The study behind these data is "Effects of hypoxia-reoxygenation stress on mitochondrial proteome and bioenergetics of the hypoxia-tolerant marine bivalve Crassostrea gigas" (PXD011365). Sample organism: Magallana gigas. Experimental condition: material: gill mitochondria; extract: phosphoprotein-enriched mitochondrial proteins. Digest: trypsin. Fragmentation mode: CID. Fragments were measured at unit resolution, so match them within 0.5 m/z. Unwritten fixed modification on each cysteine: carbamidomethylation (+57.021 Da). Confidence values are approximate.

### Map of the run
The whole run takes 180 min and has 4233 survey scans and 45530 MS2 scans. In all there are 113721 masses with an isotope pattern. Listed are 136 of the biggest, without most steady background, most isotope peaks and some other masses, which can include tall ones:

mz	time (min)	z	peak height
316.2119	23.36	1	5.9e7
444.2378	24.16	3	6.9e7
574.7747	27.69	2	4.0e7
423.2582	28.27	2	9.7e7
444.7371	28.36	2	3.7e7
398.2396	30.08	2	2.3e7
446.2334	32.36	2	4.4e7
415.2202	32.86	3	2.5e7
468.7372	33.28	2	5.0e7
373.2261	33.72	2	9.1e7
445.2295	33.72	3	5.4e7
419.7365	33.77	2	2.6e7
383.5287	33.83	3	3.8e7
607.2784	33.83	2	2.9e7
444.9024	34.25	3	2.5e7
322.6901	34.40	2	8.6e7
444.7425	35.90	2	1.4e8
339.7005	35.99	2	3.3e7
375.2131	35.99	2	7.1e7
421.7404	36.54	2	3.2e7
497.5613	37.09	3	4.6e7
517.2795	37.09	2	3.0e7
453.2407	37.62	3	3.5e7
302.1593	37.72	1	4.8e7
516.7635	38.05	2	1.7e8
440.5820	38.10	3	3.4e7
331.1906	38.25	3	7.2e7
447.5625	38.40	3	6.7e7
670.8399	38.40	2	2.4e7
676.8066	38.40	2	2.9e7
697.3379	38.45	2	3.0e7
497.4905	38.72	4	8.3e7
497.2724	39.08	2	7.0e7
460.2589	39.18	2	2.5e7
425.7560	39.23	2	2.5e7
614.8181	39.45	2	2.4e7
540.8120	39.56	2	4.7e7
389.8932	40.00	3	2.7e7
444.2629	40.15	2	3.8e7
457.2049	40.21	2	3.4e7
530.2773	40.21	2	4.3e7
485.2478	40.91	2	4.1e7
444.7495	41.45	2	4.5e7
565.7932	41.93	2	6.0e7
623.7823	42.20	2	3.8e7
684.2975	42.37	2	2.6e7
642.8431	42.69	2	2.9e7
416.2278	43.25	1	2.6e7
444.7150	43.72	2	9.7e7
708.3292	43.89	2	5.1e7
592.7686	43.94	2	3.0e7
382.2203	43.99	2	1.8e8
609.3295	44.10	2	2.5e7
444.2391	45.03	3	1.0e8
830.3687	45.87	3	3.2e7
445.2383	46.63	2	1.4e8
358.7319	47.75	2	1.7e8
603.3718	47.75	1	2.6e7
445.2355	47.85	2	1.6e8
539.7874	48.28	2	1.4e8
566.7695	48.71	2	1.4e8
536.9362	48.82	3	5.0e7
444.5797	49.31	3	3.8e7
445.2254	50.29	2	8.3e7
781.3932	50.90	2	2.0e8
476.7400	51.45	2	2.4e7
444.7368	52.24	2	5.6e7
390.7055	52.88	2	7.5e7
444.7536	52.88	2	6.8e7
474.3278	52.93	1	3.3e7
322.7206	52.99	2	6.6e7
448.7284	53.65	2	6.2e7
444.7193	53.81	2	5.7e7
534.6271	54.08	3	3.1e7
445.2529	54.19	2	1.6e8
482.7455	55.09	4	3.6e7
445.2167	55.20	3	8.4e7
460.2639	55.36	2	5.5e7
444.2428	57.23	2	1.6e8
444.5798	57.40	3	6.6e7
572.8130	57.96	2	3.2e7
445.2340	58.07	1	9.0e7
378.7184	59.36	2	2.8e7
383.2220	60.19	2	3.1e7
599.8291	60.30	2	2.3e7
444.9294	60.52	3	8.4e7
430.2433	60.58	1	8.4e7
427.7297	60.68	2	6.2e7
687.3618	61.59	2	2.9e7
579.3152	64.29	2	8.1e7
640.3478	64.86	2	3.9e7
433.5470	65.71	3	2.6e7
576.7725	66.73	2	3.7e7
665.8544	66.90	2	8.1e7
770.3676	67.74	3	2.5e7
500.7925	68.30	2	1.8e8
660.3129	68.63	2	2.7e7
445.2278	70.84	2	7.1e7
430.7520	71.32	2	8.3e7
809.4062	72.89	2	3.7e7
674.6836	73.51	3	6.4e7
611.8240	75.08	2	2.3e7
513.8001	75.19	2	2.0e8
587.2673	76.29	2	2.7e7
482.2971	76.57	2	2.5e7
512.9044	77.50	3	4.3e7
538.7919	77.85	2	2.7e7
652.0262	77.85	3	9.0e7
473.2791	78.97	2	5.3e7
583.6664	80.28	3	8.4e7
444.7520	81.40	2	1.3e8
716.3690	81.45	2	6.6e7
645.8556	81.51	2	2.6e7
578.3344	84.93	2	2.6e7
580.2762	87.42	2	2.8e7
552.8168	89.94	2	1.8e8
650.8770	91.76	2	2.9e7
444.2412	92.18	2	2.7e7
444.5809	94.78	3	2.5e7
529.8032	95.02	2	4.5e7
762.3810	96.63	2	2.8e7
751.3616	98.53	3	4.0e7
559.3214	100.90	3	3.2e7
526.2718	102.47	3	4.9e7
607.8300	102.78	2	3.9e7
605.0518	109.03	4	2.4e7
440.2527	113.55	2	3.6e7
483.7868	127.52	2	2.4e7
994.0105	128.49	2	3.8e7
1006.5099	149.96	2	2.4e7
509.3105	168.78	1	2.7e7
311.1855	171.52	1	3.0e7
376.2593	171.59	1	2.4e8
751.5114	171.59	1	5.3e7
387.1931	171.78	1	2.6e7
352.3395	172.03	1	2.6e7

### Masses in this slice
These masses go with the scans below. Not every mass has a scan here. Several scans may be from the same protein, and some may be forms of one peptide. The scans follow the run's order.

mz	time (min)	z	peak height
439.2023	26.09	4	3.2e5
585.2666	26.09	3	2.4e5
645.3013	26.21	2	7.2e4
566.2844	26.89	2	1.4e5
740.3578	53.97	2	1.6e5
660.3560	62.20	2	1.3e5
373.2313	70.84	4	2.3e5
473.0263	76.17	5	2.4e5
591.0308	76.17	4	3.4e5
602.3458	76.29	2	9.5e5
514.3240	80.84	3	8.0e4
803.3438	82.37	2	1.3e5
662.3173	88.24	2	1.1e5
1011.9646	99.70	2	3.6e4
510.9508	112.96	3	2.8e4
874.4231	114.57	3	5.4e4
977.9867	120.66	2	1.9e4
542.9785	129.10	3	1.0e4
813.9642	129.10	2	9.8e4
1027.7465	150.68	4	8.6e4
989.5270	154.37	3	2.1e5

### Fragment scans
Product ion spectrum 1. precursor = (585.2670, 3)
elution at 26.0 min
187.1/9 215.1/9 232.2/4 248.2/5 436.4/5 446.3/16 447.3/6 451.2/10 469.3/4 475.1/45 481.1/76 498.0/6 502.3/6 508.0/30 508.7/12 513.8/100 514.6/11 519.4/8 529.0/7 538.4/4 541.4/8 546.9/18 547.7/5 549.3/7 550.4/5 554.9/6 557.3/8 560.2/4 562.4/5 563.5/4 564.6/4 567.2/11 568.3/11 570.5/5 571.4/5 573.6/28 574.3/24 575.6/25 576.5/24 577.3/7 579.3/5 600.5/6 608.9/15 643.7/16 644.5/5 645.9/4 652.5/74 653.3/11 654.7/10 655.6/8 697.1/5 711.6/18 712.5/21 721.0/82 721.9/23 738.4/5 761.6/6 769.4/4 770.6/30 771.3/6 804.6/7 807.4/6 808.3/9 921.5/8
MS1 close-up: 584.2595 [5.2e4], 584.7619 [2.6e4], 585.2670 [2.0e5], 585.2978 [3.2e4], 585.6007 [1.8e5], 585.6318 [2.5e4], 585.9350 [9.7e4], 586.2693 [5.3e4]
Putative peptide: DVVHSCANCHQTIGR
Estimated probability: 0.99
Protein: a variant or close relative of LITAF domain-containing protein (A0A8W8P3P5, Magallana gigas)
Ions assigned:
| m/z | ion |
|---|---|
| 187.1 | a2+ |
| 215.1 | b2+ |
| 232.2 | y2+ |
| 436.4 | y7++ |
| 446.3 | y4+ |
| 447.3 | y4+ 13C |
| 451.2 | b4+ |
| 481.1 | y12+++ |
| 529.0 | y9++ |
| 538.4 | b5+ |
| 557.3 | y5-NH3+ |
| 574.3 | y5+ |
| 608.9 | y10++ |
| 652.5 | y11++ |
| 654.7 | b11++ |
| 711.6 | y6+ or y12-H2O++ |
| 721.0 | y12++ |
| 769.4 | b7+ |
| 770.6 | y13++ |

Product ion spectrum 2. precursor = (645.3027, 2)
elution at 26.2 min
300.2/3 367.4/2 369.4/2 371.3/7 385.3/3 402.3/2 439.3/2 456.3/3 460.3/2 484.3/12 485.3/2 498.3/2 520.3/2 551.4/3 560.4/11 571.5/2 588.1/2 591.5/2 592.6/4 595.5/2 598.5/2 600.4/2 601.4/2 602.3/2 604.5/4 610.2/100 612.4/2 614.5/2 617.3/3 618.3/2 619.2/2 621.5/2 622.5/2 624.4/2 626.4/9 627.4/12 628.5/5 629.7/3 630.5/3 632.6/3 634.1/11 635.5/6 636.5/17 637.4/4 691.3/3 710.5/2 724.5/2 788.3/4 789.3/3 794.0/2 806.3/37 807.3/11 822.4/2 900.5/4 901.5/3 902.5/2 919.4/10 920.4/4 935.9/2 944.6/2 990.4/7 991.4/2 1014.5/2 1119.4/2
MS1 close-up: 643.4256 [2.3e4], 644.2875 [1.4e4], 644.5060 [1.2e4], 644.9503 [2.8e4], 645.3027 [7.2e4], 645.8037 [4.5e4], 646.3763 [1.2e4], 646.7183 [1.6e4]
Putative peptide: AVEALN[+0.9840]GNDNSGK
Estimated probability: 0.60
Alternatives: AVEALNGN[+0.9840]DNSGK, 0.25; AVEALNGNDN[+0.9840]SGK, 0.10
Protein: Polyadenylate-binding protein (CGI_10021647, K1RJH5, Magallana gigas)
Ions assigned, taking the likeliest candidate:
| m/z | ion |
|---|---|
| 300.2 | b3+ |
| 371.3 | b4+ |
| 456.3 | a5+ |
| 484.3 | b5+ |
| 485.3 | b5+ 13C |
| 560.4 | y11++ |
| 610.2 | y12++ |
| 634.1 | y6+ |
| 636.5 | prec-H2O++ |
| 691.3 | y7+ |
| 788.3 | y8-H2O+ |
| 806.3 | y8+ |
| 807.3 | y8+ 13C |
| 919.4 | y9+ |
| 920.4 | y9+ 13C |
| 990.4 | y10+ |
| 991.4 | y10+ 13C |

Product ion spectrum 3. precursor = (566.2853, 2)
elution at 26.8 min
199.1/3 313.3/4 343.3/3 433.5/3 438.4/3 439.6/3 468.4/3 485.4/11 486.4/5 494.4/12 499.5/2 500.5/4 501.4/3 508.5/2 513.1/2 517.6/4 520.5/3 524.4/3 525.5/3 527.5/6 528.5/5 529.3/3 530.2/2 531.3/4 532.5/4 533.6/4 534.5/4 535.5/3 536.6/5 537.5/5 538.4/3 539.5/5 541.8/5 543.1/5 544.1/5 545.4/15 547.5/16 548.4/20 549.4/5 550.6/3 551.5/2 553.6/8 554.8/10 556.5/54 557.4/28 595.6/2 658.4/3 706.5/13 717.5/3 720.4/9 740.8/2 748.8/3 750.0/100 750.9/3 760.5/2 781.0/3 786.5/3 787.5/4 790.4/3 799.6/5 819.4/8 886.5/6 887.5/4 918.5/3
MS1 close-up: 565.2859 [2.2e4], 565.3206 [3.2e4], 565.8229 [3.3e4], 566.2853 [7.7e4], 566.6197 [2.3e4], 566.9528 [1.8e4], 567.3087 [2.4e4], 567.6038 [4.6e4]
Putative peptide: VNVVDASGNEK
Estimated probability: 0.90
Protein: Glutaredoxin (CGI_10021265, K1RAU4, Magallana gigas)
Ions assigned:
| m/z | ion |
|---|---|
| 313.3 | b3+ |
| 527.5 | b5+ |
| 720.4 | y7+ |
| 819.4 | y8+ |
| 918.5 | y9+ |

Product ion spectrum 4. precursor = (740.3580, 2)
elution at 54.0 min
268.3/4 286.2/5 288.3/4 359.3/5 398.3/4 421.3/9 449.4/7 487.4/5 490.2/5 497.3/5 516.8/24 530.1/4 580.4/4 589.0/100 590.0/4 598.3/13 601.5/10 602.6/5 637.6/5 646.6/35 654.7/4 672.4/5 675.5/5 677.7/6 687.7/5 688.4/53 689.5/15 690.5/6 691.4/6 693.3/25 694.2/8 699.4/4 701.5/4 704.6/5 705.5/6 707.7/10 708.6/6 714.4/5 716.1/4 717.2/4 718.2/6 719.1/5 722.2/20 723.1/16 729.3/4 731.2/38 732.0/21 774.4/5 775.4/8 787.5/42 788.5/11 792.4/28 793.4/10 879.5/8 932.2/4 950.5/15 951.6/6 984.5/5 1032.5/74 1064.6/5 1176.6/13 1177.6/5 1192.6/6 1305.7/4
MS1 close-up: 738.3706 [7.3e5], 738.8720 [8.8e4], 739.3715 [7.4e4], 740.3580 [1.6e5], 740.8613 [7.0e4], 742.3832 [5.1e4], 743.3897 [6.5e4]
Putative peptide: STDPEYVSNQALR
Estimated probability: 0.99
Protein: HEAT repeat-containing protein 7A (A0A8W8KF32, Magallana gigas)
Ions assigned:
| m/z | ion |
|---|---|
| 286.2 | b3-H2O+ |
| 288.3 | y2+ |
| 359.3 | y3+ |
| 487.4 | y4+ |
| 589.0 | y10++ |
| 601.5 | y5+ |
| 602.6 | y5+ 13C |
| 646.6 | y11++ |
| 675.5 | b6-H2O+ |
| 688.4 | y6+ |
| 689.5 | y6+ 13C |
| 693.3 | b6+ |
| 694.2 | b6+ 13C |
| 731.2 | prec-H2O++ |
| 774.4 | b7-H2O+ |
| 787.5 | y7+ |
| 788.5 | y7+ 13C |
| 792.4 | b7+ |
| 793.4 | b7+ 13C |
| 879.5 | b8+ |
| 950.5 | y8+ |
| 951.6 | y8+ 13C |
| 1176.6 | y10+ |
| 1177.6 | y10+ 13C |
| 1192.6 | b11+ |
| 1305.7 | b12+ |

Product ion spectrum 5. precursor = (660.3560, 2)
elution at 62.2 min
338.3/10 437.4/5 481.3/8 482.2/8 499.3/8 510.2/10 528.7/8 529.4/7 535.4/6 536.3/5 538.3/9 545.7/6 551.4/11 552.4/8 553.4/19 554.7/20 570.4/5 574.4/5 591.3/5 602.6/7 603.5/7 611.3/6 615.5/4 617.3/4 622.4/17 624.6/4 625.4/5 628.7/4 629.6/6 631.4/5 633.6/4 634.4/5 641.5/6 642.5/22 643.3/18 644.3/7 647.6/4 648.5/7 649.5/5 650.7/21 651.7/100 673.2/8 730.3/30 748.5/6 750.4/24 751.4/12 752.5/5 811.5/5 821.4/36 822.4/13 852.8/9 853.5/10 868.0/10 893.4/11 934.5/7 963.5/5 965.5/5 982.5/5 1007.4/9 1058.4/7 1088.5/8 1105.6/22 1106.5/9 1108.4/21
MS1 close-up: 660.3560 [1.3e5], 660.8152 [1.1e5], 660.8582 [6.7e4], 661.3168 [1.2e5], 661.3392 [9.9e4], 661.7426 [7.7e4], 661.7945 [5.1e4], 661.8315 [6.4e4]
Putative peptide: TIGNLAQANVYR
Estimated probability: 0.99
Protein: HEAT repeat-containing protein 7A (A0A8W8KF32, Magallana gigas)
Ions assigned:
| m/z | ion |
|---|---|
| 338.3 | y2+ |
| 437.4 | y3+ |
| 481.3 | b5-H2O+ |
| 499.3 | b5+ |
| 551.4 | y4+ |
| 553.4 | b6-NH3+ or y10++ |
| 570.4 | b6+ |
| 622.4 | y5+ |
| 651.7 | prec-H2O++ |
| 750.4 | y6+ |
| 821.4 | y7+ |
| 822.4 | y7+ 13C |
| 934.5 | y8+ |
| 965.5 | b10-NH3+ |
| 982.5 | b10+ |
| 1105.6 | y10+ |
| 1106.5 | y10+ 13C |

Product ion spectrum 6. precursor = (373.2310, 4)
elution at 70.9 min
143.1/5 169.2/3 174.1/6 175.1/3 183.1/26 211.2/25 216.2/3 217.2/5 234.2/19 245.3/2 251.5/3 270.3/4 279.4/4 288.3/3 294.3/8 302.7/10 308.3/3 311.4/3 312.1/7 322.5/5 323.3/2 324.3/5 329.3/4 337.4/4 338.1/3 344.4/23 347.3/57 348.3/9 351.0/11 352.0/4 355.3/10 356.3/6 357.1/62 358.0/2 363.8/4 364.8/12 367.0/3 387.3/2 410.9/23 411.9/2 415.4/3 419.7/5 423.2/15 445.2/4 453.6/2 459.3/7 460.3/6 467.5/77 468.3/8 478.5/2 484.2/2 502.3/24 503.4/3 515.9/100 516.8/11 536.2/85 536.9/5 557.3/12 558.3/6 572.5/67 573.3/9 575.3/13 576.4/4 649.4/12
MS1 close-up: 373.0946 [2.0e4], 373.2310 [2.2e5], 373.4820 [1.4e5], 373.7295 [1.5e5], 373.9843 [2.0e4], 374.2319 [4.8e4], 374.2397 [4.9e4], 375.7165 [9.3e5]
Putative peptide: LHDKVNIIPLISK
Estimated probability: 0.95
Protein: Septin-7 (CGI_10003886, K1PCA0, Magallana gigas)
Ions assigned:
| m/z | ion |
|---|---|
| 234.2 | y2+ |
| 344.4 | b9+++ |
| 347.3 | y3+ |
| 410.9 | b7++ |
| 467.5 | b8++ |
| 515.9 | b9++ |
| 557.3 | y5+ |
| 558.3 | y5+ 13C |
| 572.5 | b10++ |
| 575.3 | b5-H2O+ |

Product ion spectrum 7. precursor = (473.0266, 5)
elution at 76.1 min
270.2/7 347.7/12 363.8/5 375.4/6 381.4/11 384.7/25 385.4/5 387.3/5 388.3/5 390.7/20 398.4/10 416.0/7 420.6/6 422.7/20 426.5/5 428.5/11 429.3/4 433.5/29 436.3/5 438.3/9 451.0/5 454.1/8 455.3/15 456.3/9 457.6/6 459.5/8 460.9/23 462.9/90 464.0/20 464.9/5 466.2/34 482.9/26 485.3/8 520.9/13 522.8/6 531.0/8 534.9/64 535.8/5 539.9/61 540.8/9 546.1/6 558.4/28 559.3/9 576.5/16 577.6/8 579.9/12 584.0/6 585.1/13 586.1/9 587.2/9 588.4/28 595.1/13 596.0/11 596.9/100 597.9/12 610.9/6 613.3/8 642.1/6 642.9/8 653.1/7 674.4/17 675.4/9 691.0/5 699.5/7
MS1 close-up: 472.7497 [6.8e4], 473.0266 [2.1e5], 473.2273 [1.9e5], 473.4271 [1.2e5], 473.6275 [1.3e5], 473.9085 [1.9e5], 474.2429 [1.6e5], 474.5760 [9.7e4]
Putative peptide: THMQDLKDVTNNVHYENFR
Estimated probability: 0.90
Protein: Septin-7 (CGI_10003886, K1PCA0, Magallana gigas)
Ions assigned:
| m/z | ion |
|---|---|
| 436.3 | y3+ |
| 482.9 | y7++ |
| 534.9 | b9++ |
| 539.9 | y8++ |
| 596.9 | y9++ |
| 613.3 | b5+ |
| 699.5 | b12++ |

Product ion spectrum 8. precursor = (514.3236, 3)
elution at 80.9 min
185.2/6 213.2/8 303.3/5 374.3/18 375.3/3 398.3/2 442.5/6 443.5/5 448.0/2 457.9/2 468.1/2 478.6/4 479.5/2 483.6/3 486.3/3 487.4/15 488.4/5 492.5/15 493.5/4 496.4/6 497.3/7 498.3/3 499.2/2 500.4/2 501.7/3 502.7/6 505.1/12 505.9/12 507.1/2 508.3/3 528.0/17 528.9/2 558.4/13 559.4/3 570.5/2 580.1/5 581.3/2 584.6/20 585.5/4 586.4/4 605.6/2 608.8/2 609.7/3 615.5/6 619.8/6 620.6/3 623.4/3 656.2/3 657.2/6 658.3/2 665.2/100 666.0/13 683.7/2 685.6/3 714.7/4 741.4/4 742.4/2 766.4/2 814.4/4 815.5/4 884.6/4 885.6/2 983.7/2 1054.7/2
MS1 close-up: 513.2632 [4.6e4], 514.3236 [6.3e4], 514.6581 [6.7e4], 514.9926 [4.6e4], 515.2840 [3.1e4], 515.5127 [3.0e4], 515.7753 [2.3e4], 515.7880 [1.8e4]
Putative peptide: IVVAKPLYVALAQR
Estimated probability: 0.99
Protein: Polyadenylate-binding protein (CGI_10021647, K1RJH5, Magallana gigas)
Ions assigned:
| m/z | ion |
|---|---|
| 213.2 | b2+ |
| 303.3 | y2+ |
| 374.3 | y3+ |
| 375.3 | y3+ 13C |
| 487.4 | y4+ |
| 488.4 | y4+ 13C |
| 492.5 | b9++ |
| 528.0 | b10++ |
| 558.4 | y5+ |
| 559.4 | y5+ 13C |
| 580.1 | y10++ |
| 584.6 | b11++ |
| 615.5 | y11++ |
| 665.2 | y12++ |
| 884.6 | b8+ |
| 885.6 | b8+ 13C |
| 983.7 | b9+ |
| 1054.7 | b10+ |

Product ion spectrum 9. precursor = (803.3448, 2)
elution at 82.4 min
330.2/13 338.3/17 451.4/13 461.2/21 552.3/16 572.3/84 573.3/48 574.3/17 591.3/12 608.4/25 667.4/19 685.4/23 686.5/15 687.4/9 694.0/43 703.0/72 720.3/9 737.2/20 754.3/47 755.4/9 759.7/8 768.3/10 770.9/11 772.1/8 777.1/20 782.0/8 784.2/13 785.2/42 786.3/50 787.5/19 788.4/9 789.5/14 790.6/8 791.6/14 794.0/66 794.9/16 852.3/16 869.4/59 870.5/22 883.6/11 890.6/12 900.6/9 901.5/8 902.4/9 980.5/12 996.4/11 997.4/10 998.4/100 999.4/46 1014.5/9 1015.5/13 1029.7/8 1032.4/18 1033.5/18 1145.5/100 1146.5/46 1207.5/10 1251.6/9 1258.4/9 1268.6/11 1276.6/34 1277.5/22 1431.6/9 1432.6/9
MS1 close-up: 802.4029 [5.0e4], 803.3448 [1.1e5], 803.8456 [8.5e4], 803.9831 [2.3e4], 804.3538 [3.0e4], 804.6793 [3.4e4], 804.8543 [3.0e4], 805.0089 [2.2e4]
Putative peptide: SNQMFEDSDTLYR
Estimated probability: 0.99
Protein: Glutaredoxin (CGI_10021265, K1RAU4, Magallana gigas)
Ions assigned:
| m/z | ion |
|---|---|
| 330.2 | b3+ |
| 338.3 | y2+ |
| 451.4 | y3+ |
| 461.2 | b4+ |
| 552.3 | y4+ |
| 591.3 | b5-NH3+ |
| 608.4 | b5+ |
| 667.4 | y5+ |
| 703.0 | y11++ |
| 720.3 | b6-NH3+ |
| 737.2 | b6+ |
| 754.3 | y6+ |
| 755.4 | y6+ 13C |
| 794.0 | prec-H2O++ |
| 852.3 | b7+ |
| 869.4 | y7+ |
| 870.5 | y7+ 13C |
| 998.4 | y8+ |
| 999.4 | y8+ 13C |
| 1145.5 | y9+ |
| 1146.5 | y9+ 13C |
| 1251.6 | b11-NH3+ |
| 1268.6 | b11+ |
| 1276.6 | y10+ |
| 1277.5 | y10+ 13C |
| 1431.6 | b12+ |
| 1432.6 | b12+ 13C |

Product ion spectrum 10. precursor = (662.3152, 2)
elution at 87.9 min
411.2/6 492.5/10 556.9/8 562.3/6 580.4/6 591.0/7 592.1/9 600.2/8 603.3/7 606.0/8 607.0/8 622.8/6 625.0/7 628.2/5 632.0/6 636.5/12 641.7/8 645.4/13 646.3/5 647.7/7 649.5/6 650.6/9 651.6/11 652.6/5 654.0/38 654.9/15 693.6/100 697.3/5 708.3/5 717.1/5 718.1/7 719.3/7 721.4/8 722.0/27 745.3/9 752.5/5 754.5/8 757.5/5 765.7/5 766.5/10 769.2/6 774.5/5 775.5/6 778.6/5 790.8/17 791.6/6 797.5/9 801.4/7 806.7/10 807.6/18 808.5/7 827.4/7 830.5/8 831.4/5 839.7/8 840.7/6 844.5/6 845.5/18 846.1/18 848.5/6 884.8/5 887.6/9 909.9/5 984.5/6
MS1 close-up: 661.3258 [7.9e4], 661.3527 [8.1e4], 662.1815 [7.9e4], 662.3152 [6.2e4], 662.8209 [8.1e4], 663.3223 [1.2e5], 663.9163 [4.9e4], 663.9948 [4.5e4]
Putative peptide: unknown

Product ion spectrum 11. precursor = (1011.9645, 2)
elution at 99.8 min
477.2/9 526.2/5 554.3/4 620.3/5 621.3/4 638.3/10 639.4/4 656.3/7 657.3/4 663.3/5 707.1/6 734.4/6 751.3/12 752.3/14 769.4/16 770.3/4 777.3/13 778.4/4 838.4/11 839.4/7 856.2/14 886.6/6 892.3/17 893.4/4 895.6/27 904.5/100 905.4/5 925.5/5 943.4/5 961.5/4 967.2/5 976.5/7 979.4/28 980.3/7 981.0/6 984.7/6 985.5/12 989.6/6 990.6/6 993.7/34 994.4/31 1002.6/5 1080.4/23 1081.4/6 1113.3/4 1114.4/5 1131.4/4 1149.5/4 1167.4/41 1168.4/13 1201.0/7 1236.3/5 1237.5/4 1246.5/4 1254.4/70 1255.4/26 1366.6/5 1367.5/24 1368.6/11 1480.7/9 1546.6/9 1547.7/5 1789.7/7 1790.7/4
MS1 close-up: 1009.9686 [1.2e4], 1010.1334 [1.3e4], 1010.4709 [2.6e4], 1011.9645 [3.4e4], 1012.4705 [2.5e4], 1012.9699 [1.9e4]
Putative peptide: TNPETLLSSTSDNWDQSK
Estimated probability: 0.99
Protein: RING-type E3 ubiquitin transferase (CGI_10007125, K1R9W0, Magallana gigas)
Ions assigned:
| m/z | ion |
|---|---|
| 477.2 | y4+ |
| 526.2 | b5-NH3+ |
| 638.3 | b6-H2O+ |
| 656.3 | b6+ |
| 657.3 | b6+ 13C |
| 663.3 | y5+ |
| 751.3 | b7-H2O+ |
| 752.3 | b7-NH3+ |
| 769.4 | b7+ |
| 770.3 | b7+ 13C |
| 777.3 | y6+ |
| 778.4 | y6+ 13C |
| 838.4 | b8-H2O+ |
| 856.2 | b8+ or y15++ |
| 892.3 | y7+ |
| 893.4 | y7+ 13C |
| 904.5 | y16++ |
| 925.5 | b9-H2O+ |
| 943.4 | b9+ |
| 979.4 | y8+ |
| 980.3 | y8+ 13C |
| 1080.4 | y9+ |
| 1081.4 | y9+ 13C |
| 1114.4 | b11-NH3+ |
| 1131.4 | b11+ |
| 1149.5 | y10-H2O+ |
| 1167.4 | y10+ |
| 1168.4 | y10+ 13C |
| 1246.5 | b12+ |
| 1254.4 | y11+ |
| 1255.4 | y11+ 13C |
| 1367.5 | y12+ |
| 1368.6 | y12+ 13C |
| 1480.7 | y13+ |
| 1546.6 | b14+ |
| 1547.7 | b14+ 13C |

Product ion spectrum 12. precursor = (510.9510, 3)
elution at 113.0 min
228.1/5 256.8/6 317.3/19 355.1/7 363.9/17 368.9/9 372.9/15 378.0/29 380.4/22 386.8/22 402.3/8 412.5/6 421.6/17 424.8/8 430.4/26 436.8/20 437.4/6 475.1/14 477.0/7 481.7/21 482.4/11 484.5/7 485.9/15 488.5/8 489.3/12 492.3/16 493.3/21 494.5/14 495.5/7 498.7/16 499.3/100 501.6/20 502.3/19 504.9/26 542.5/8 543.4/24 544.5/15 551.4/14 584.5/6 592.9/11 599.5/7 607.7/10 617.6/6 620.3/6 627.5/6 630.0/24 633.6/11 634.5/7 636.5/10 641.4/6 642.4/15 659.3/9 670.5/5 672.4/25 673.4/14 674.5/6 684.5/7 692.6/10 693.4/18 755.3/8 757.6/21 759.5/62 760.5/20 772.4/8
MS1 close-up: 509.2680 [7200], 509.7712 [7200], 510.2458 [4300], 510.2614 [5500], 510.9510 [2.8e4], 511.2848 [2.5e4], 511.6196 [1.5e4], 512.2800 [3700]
Putative peptide: QSKADELSELLGIK
Estimated probability: 0.99
Protein: Cat eye syndrome critical region protein 5 (A0A8W8LS62, Magallana gigas)
Ions assigned:
| m/z | ion |
|---|---|
| 317.3 | y3+ |
| 380.4 | y7++ |
| 386.8 | b7++ |
| 430.4 | y4+ or b8++ |
| 436.8 | y8++ |
| 485.9 | b9-H2O++ |
| 501.6 | y9++ |
| 543.4 | y5+ |
| 551.4 | b10++ |
| 636.5 | b12++ |
| 641.4 | b6-H2O+ |
| 659.3 | b6+ |
| 672.4 | y6+ |
| 673.4 | y6+ 13C |
| 755.3 | b7-NH3+ |
| 759.5 | y7+ |
| 760.5 | y7+ 13C |
| 772.4 | b7+ |

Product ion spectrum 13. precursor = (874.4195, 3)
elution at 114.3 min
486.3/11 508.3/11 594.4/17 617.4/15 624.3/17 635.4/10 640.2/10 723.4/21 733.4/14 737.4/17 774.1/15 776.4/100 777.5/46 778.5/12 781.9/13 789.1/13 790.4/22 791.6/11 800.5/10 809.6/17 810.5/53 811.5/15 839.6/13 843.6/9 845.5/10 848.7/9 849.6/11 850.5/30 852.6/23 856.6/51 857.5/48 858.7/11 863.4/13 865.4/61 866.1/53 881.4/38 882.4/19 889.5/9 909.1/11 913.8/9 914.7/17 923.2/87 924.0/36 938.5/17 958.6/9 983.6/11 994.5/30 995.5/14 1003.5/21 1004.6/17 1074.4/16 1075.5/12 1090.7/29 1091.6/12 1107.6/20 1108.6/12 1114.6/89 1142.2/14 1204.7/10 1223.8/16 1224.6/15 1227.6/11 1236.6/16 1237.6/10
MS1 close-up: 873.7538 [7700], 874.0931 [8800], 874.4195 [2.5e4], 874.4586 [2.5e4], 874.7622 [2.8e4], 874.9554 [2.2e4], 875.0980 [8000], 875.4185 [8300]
Putative peptide: YGESTKELDGYVGFAN[+0.9840]LPNQVYR
Estimated probability: 0.30
Alternatives: YGESTKELDGYVGFANLPN[+0.9840]QVYR, 0.15; YGESTKELDGYVGFANLPNQVYR with an M+1 precursor, 0.05; YGESTKELDGYVGFANLPNQ[+0.9840]VYR, 0.05
Protein: Septin-7 (CGI_10003886, K1PCA0, Magallana gigas), if the peptide is right
Ions assigned, taking the likeliest candidate:
| m/z | ion |
|---|---|
| 640.2 | y11++ |
| 774.1 | b14++ |
| 776.4 | y6+ |
| 777.5 | y6+ 13C |
| 809.6 | b15++ |
| 889.5 | y7+ |
| 923.2 | b17++ |
| 1204.7 | y10-H2O+ |

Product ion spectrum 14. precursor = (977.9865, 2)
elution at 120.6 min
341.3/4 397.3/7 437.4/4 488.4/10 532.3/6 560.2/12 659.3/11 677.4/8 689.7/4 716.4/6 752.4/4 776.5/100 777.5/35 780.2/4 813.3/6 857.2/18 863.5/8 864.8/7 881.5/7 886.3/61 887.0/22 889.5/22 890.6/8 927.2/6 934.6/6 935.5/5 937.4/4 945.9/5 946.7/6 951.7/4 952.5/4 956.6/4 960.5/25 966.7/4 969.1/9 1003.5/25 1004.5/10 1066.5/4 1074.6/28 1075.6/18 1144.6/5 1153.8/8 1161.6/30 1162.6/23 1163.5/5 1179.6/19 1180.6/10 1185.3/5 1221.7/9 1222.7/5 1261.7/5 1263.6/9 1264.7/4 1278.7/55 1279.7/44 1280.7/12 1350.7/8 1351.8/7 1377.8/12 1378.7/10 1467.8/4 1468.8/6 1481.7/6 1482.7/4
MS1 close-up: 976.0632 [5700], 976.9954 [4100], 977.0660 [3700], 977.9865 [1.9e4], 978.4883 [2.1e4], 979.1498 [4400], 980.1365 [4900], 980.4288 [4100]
Putative peptide: ELDGYVGFANLPNQVYR
Estimated probability: 0.99
Protein: Septin-7 (CGI_10003886, K1PCA0, Magallana gigas)
Ions assigned:
| m/z | ion |
|---|---|
| 397.3 | b4-H2O+ |
| 437.4 | y3+ |
| 560.2 | b5-H2O+ |
| 659.3 | b6-H2O+ |
| 677.4 | b6+ |
| 716.4 | b7-H2O+ |
| 776.5 | y6+ |
| 777.5 | y6+ 13C |
| 857.2 | y15++ |
| 863.5 | b8-H2O+ |
| 881.5 | b8+ |
| 889.5 | y7+ |
| 890.6 | y7+ 13C |
| 934.6 | b9-H2O+ |
| 952.5 | b9+ |
| 969.1 | prec-H2O++ |
| 1003.5 | y8+ |
| 1004.5 | y8+ 13C |
| 1066.5 | b10+ |
| 1074.6 | y9+ |
| 1075.6 | y9+ 13C |
| 1161.6 | b11-H2O+ |
| 1179.6 | b11+ |
| 1180.6 | b11+ 13C |
| 1221.7 | y10+ |
| 1222.7 | y10+ 13C |
| 1261.7 | y11-NH3+ |
| 1278.7 | y11+ |
| 1279.7 | y11+ 13C |
| 1377.8 | y12+ |
| 1378.7 | y12+ 13C |

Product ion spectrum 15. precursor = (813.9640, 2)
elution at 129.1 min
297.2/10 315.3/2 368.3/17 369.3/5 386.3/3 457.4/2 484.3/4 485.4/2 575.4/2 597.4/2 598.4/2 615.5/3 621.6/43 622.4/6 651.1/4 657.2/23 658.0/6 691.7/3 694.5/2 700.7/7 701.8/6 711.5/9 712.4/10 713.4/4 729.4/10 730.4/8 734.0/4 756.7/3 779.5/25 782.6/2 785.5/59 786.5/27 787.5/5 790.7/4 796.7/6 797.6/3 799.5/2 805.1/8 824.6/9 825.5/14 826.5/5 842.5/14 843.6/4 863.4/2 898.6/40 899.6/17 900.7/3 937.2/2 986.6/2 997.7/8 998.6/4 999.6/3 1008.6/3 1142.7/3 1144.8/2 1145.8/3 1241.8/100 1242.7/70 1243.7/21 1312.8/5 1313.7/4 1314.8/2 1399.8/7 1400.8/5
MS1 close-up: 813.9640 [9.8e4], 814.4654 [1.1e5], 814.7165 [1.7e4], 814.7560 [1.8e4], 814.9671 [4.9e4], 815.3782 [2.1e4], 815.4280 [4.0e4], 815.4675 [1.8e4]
Putative peptide: NLSAPFVLPIETAVR
Estimated probability: 0.99
Protein: protein-synthesizing GTPase (CGI_10011289, K1PYS4, Magallana gigas)
Ions assigned:
| m/z | ion |
|---|---|
| 297.2 | b3-H2O+ |
| 315.3 | b3+ |
| 368.3 | b4-H2O+ |
| 386.3 | b4+ |
| 575.4 | y5+ |
| 621.6 | y11++ |
| 657.2 | y12++ |
| 711.5 | b7-H2O+ |
| 712.4 | b7-NH3+ |
| 713.4 | b7-NH3+ 13C |
| 729.4 | b7+ |
| 785.5 | y7+ |
| 786.5 | y7+ 13C |
| 805.1 | prec-H2O++ |
| 824.6 | b8-H2O+ |
| 825.5 | b8-NH3+ |
| 826.5 | b8-NH3+ 13C |
| 842.5 | b8+ |
| 843.6 | b8+ 13C |
| 898.6 | y8+ |
| 899.6 | y8+ 13C |
| 997.7 | y9+ |
| 998.6 | y9+ 13C |
| 1144.8 | y10+ |
| 1241.8 | y11+ |
| 1242.7 | y11+ 13C |
| 1312.8 | y12+ |
| 1313.7 | y12+ 13C |
| 1399.8 | y13+ |
| 1400.8 | y13+ 13C |

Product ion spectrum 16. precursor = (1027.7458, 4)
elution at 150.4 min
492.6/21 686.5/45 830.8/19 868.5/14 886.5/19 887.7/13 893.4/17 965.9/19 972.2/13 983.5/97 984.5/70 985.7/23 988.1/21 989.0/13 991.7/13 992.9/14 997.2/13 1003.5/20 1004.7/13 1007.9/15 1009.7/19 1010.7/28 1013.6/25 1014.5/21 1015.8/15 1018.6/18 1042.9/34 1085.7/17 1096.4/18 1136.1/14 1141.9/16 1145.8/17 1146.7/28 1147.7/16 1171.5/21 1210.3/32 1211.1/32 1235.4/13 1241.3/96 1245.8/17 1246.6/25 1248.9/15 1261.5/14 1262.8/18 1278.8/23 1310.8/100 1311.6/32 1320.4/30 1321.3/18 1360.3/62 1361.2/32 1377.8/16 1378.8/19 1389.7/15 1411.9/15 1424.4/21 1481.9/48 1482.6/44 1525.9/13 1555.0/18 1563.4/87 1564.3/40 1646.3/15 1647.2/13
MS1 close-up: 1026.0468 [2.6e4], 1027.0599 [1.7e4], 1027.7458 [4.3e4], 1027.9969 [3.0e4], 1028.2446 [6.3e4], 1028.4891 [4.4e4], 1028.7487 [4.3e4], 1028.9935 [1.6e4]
Putative peptide: no reliable match

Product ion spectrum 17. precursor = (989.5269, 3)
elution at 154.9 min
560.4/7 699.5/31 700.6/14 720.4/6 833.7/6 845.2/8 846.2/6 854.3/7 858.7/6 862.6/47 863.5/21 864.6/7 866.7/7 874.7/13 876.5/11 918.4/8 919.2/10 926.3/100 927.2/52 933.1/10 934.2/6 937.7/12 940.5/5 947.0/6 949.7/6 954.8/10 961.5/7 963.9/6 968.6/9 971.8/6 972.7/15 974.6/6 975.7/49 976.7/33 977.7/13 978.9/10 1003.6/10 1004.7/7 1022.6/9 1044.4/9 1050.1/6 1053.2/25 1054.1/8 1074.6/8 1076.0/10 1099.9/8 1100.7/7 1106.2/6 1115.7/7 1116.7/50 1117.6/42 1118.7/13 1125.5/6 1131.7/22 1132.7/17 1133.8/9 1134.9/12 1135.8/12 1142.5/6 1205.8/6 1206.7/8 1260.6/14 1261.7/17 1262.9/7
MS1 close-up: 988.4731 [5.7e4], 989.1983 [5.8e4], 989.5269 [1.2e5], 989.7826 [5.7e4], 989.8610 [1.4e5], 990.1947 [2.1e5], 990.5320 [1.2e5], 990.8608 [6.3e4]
Putative peptide: KLEDAPYSVIPYGCIEGVIYPAVATLK
Estimated probability: 0.90
Protein: RING-type E3 ubiquitin transferase (CGI_10007125, K1R9W0, Magallana gigas)
Ions assigned:
| m/z | ion |
|---|---|
| 699.5 | y7+ |
| 700.6 | y7+ 13C |
| 862.6 | y8+ |
| 863.5 | y8+ 13C |
| 876.5 | a8+ |
| 918.4 | b16++ |
| 926.3 | y17++ |
| 947.0 | b17++ |
| 975.7 | y9+ |
| 976.7 | y9+ 13C |
| 1003.6 | b9+ |
| 1004.7 | b9+ 13C |
| 1053.2 | b19++ |
| 1076.0 | y20++ |
| 1116.7 | b10+ |
| 1117.6 | b10+ 13C |
| 1131.7 | y11+ |
| 1132.7 | y11+ 13C |
| 1134.9 | b20++ |
| 1205.8 | y22++ |
| 1260.6 | y12+ |

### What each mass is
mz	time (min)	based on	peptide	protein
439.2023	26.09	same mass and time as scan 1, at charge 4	DVVHSCANCHQTIGR	a variant or close relative of LITAF domain-containing protein (A0A8W8P3P5)
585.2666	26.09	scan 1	DVVHSCANCHQTIGR	a variant or close relative of LITAF domain-containing protein (A0A8W8P3P5)
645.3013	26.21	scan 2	AVEALN[+0.9840]GNDNSGK (site uncertain)	Polyadenylate-binding protein (K1RJH5)
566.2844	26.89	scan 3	VNVVDASGNEK	Glutaredoxin (K1RAU4)
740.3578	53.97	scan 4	STDPEYVSNQALR	HEAT repeat-containing protein 7A (A0A8W8KF32)
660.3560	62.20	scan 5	TIGNLAQANVYR	HEAT repeat-containing protein 7A (A0A8W8KF32)
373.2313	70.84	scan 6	LHDKVNIIPLISK	Septin-7 (K1PCA0)
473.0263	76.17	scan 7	THMQDLKDVTNNVHYENFR	Septin-7 (K1PCA0)
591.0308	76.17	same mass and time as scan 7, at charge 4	THMQDLKDVTNNVHYENFR	Septin-7 (K1PCA0)
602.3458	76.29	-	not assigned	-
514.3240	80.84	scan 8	IVVAKPLYVALAQR	Polyadenylate-binding protein (K1RJH5)
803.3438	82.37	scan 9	SNQMFEDSDTLYR	Glutaredoxin (K1RAU4)
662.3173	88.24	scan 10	not assigned	-
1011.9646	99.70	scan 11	TNPETLLSSTSDNWDQSK	RING-type E3 ubiquitin transferase (K1R9W0)
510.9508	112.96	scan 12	QSKADELSELLGIK	Cat eye syndrome critical region protein 5 (A0A8W8LS62)
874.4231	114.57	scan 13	YGESTKELDGYVGFAN[+0.9840]LPNQVYR (only a guess)	Septin-7 (K1PCA0), if the peptide is right
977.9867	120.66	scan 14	ELDGYVGFANLPNQVYR	Septin-7 (K1PCA0)
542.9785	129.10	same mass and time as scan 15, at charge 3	NLSAPFVLPIETAVR	protein-synthesizing GTPase (K1PYS4)
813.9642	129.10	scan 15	NLSAPFVLPIETAVR	protein-synthesizing GTPase (K1PYS4)
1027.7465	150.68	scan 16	not assigned	-
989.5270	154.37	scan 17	KLEDAPYSVIPYGCIEGVIYPAVATLK	RING-type E3 ubiquitin transferase (K1R9W0)

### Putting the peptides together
- Scans 2 and 8: 2 peptides of Polyadenylate-binding protein (CGI_10021647, K1RJH5, Magallana gigas). These scans cover residues 253-265 and 363-376 of its 646 residues.
- Scans 3 and 9: 2 peptides of Glutaredoxin (CGI_10021265, K1RAU4, Magallana gigas). These scans cover residues 188-200 and 273-283 of its 477 residues.
- Scans 4 and 5: 2 peptides of HEAT repeat-containing protein 7A (A0A8W8KF32, Magallana gigas). These scans cover residues 156-167 and 460-472 of its 1692 residues.
- Scans 6, 7 and 14: 3 peptides of Septin-7 (CGI_10003886, K1PCA0, Magallana gigas). These scans cover residues 180-196, 337-349 and 446-464 of its 624 residues. Scan 13 may belong here too.
- Scans 11 and 17: 2 peptides of RING-type E3 ubiquitin transferase (CGI_10007125, K1R9W0, Magallana gigas). These scans cover residues 54-80 and 298-315 of its 366 residues.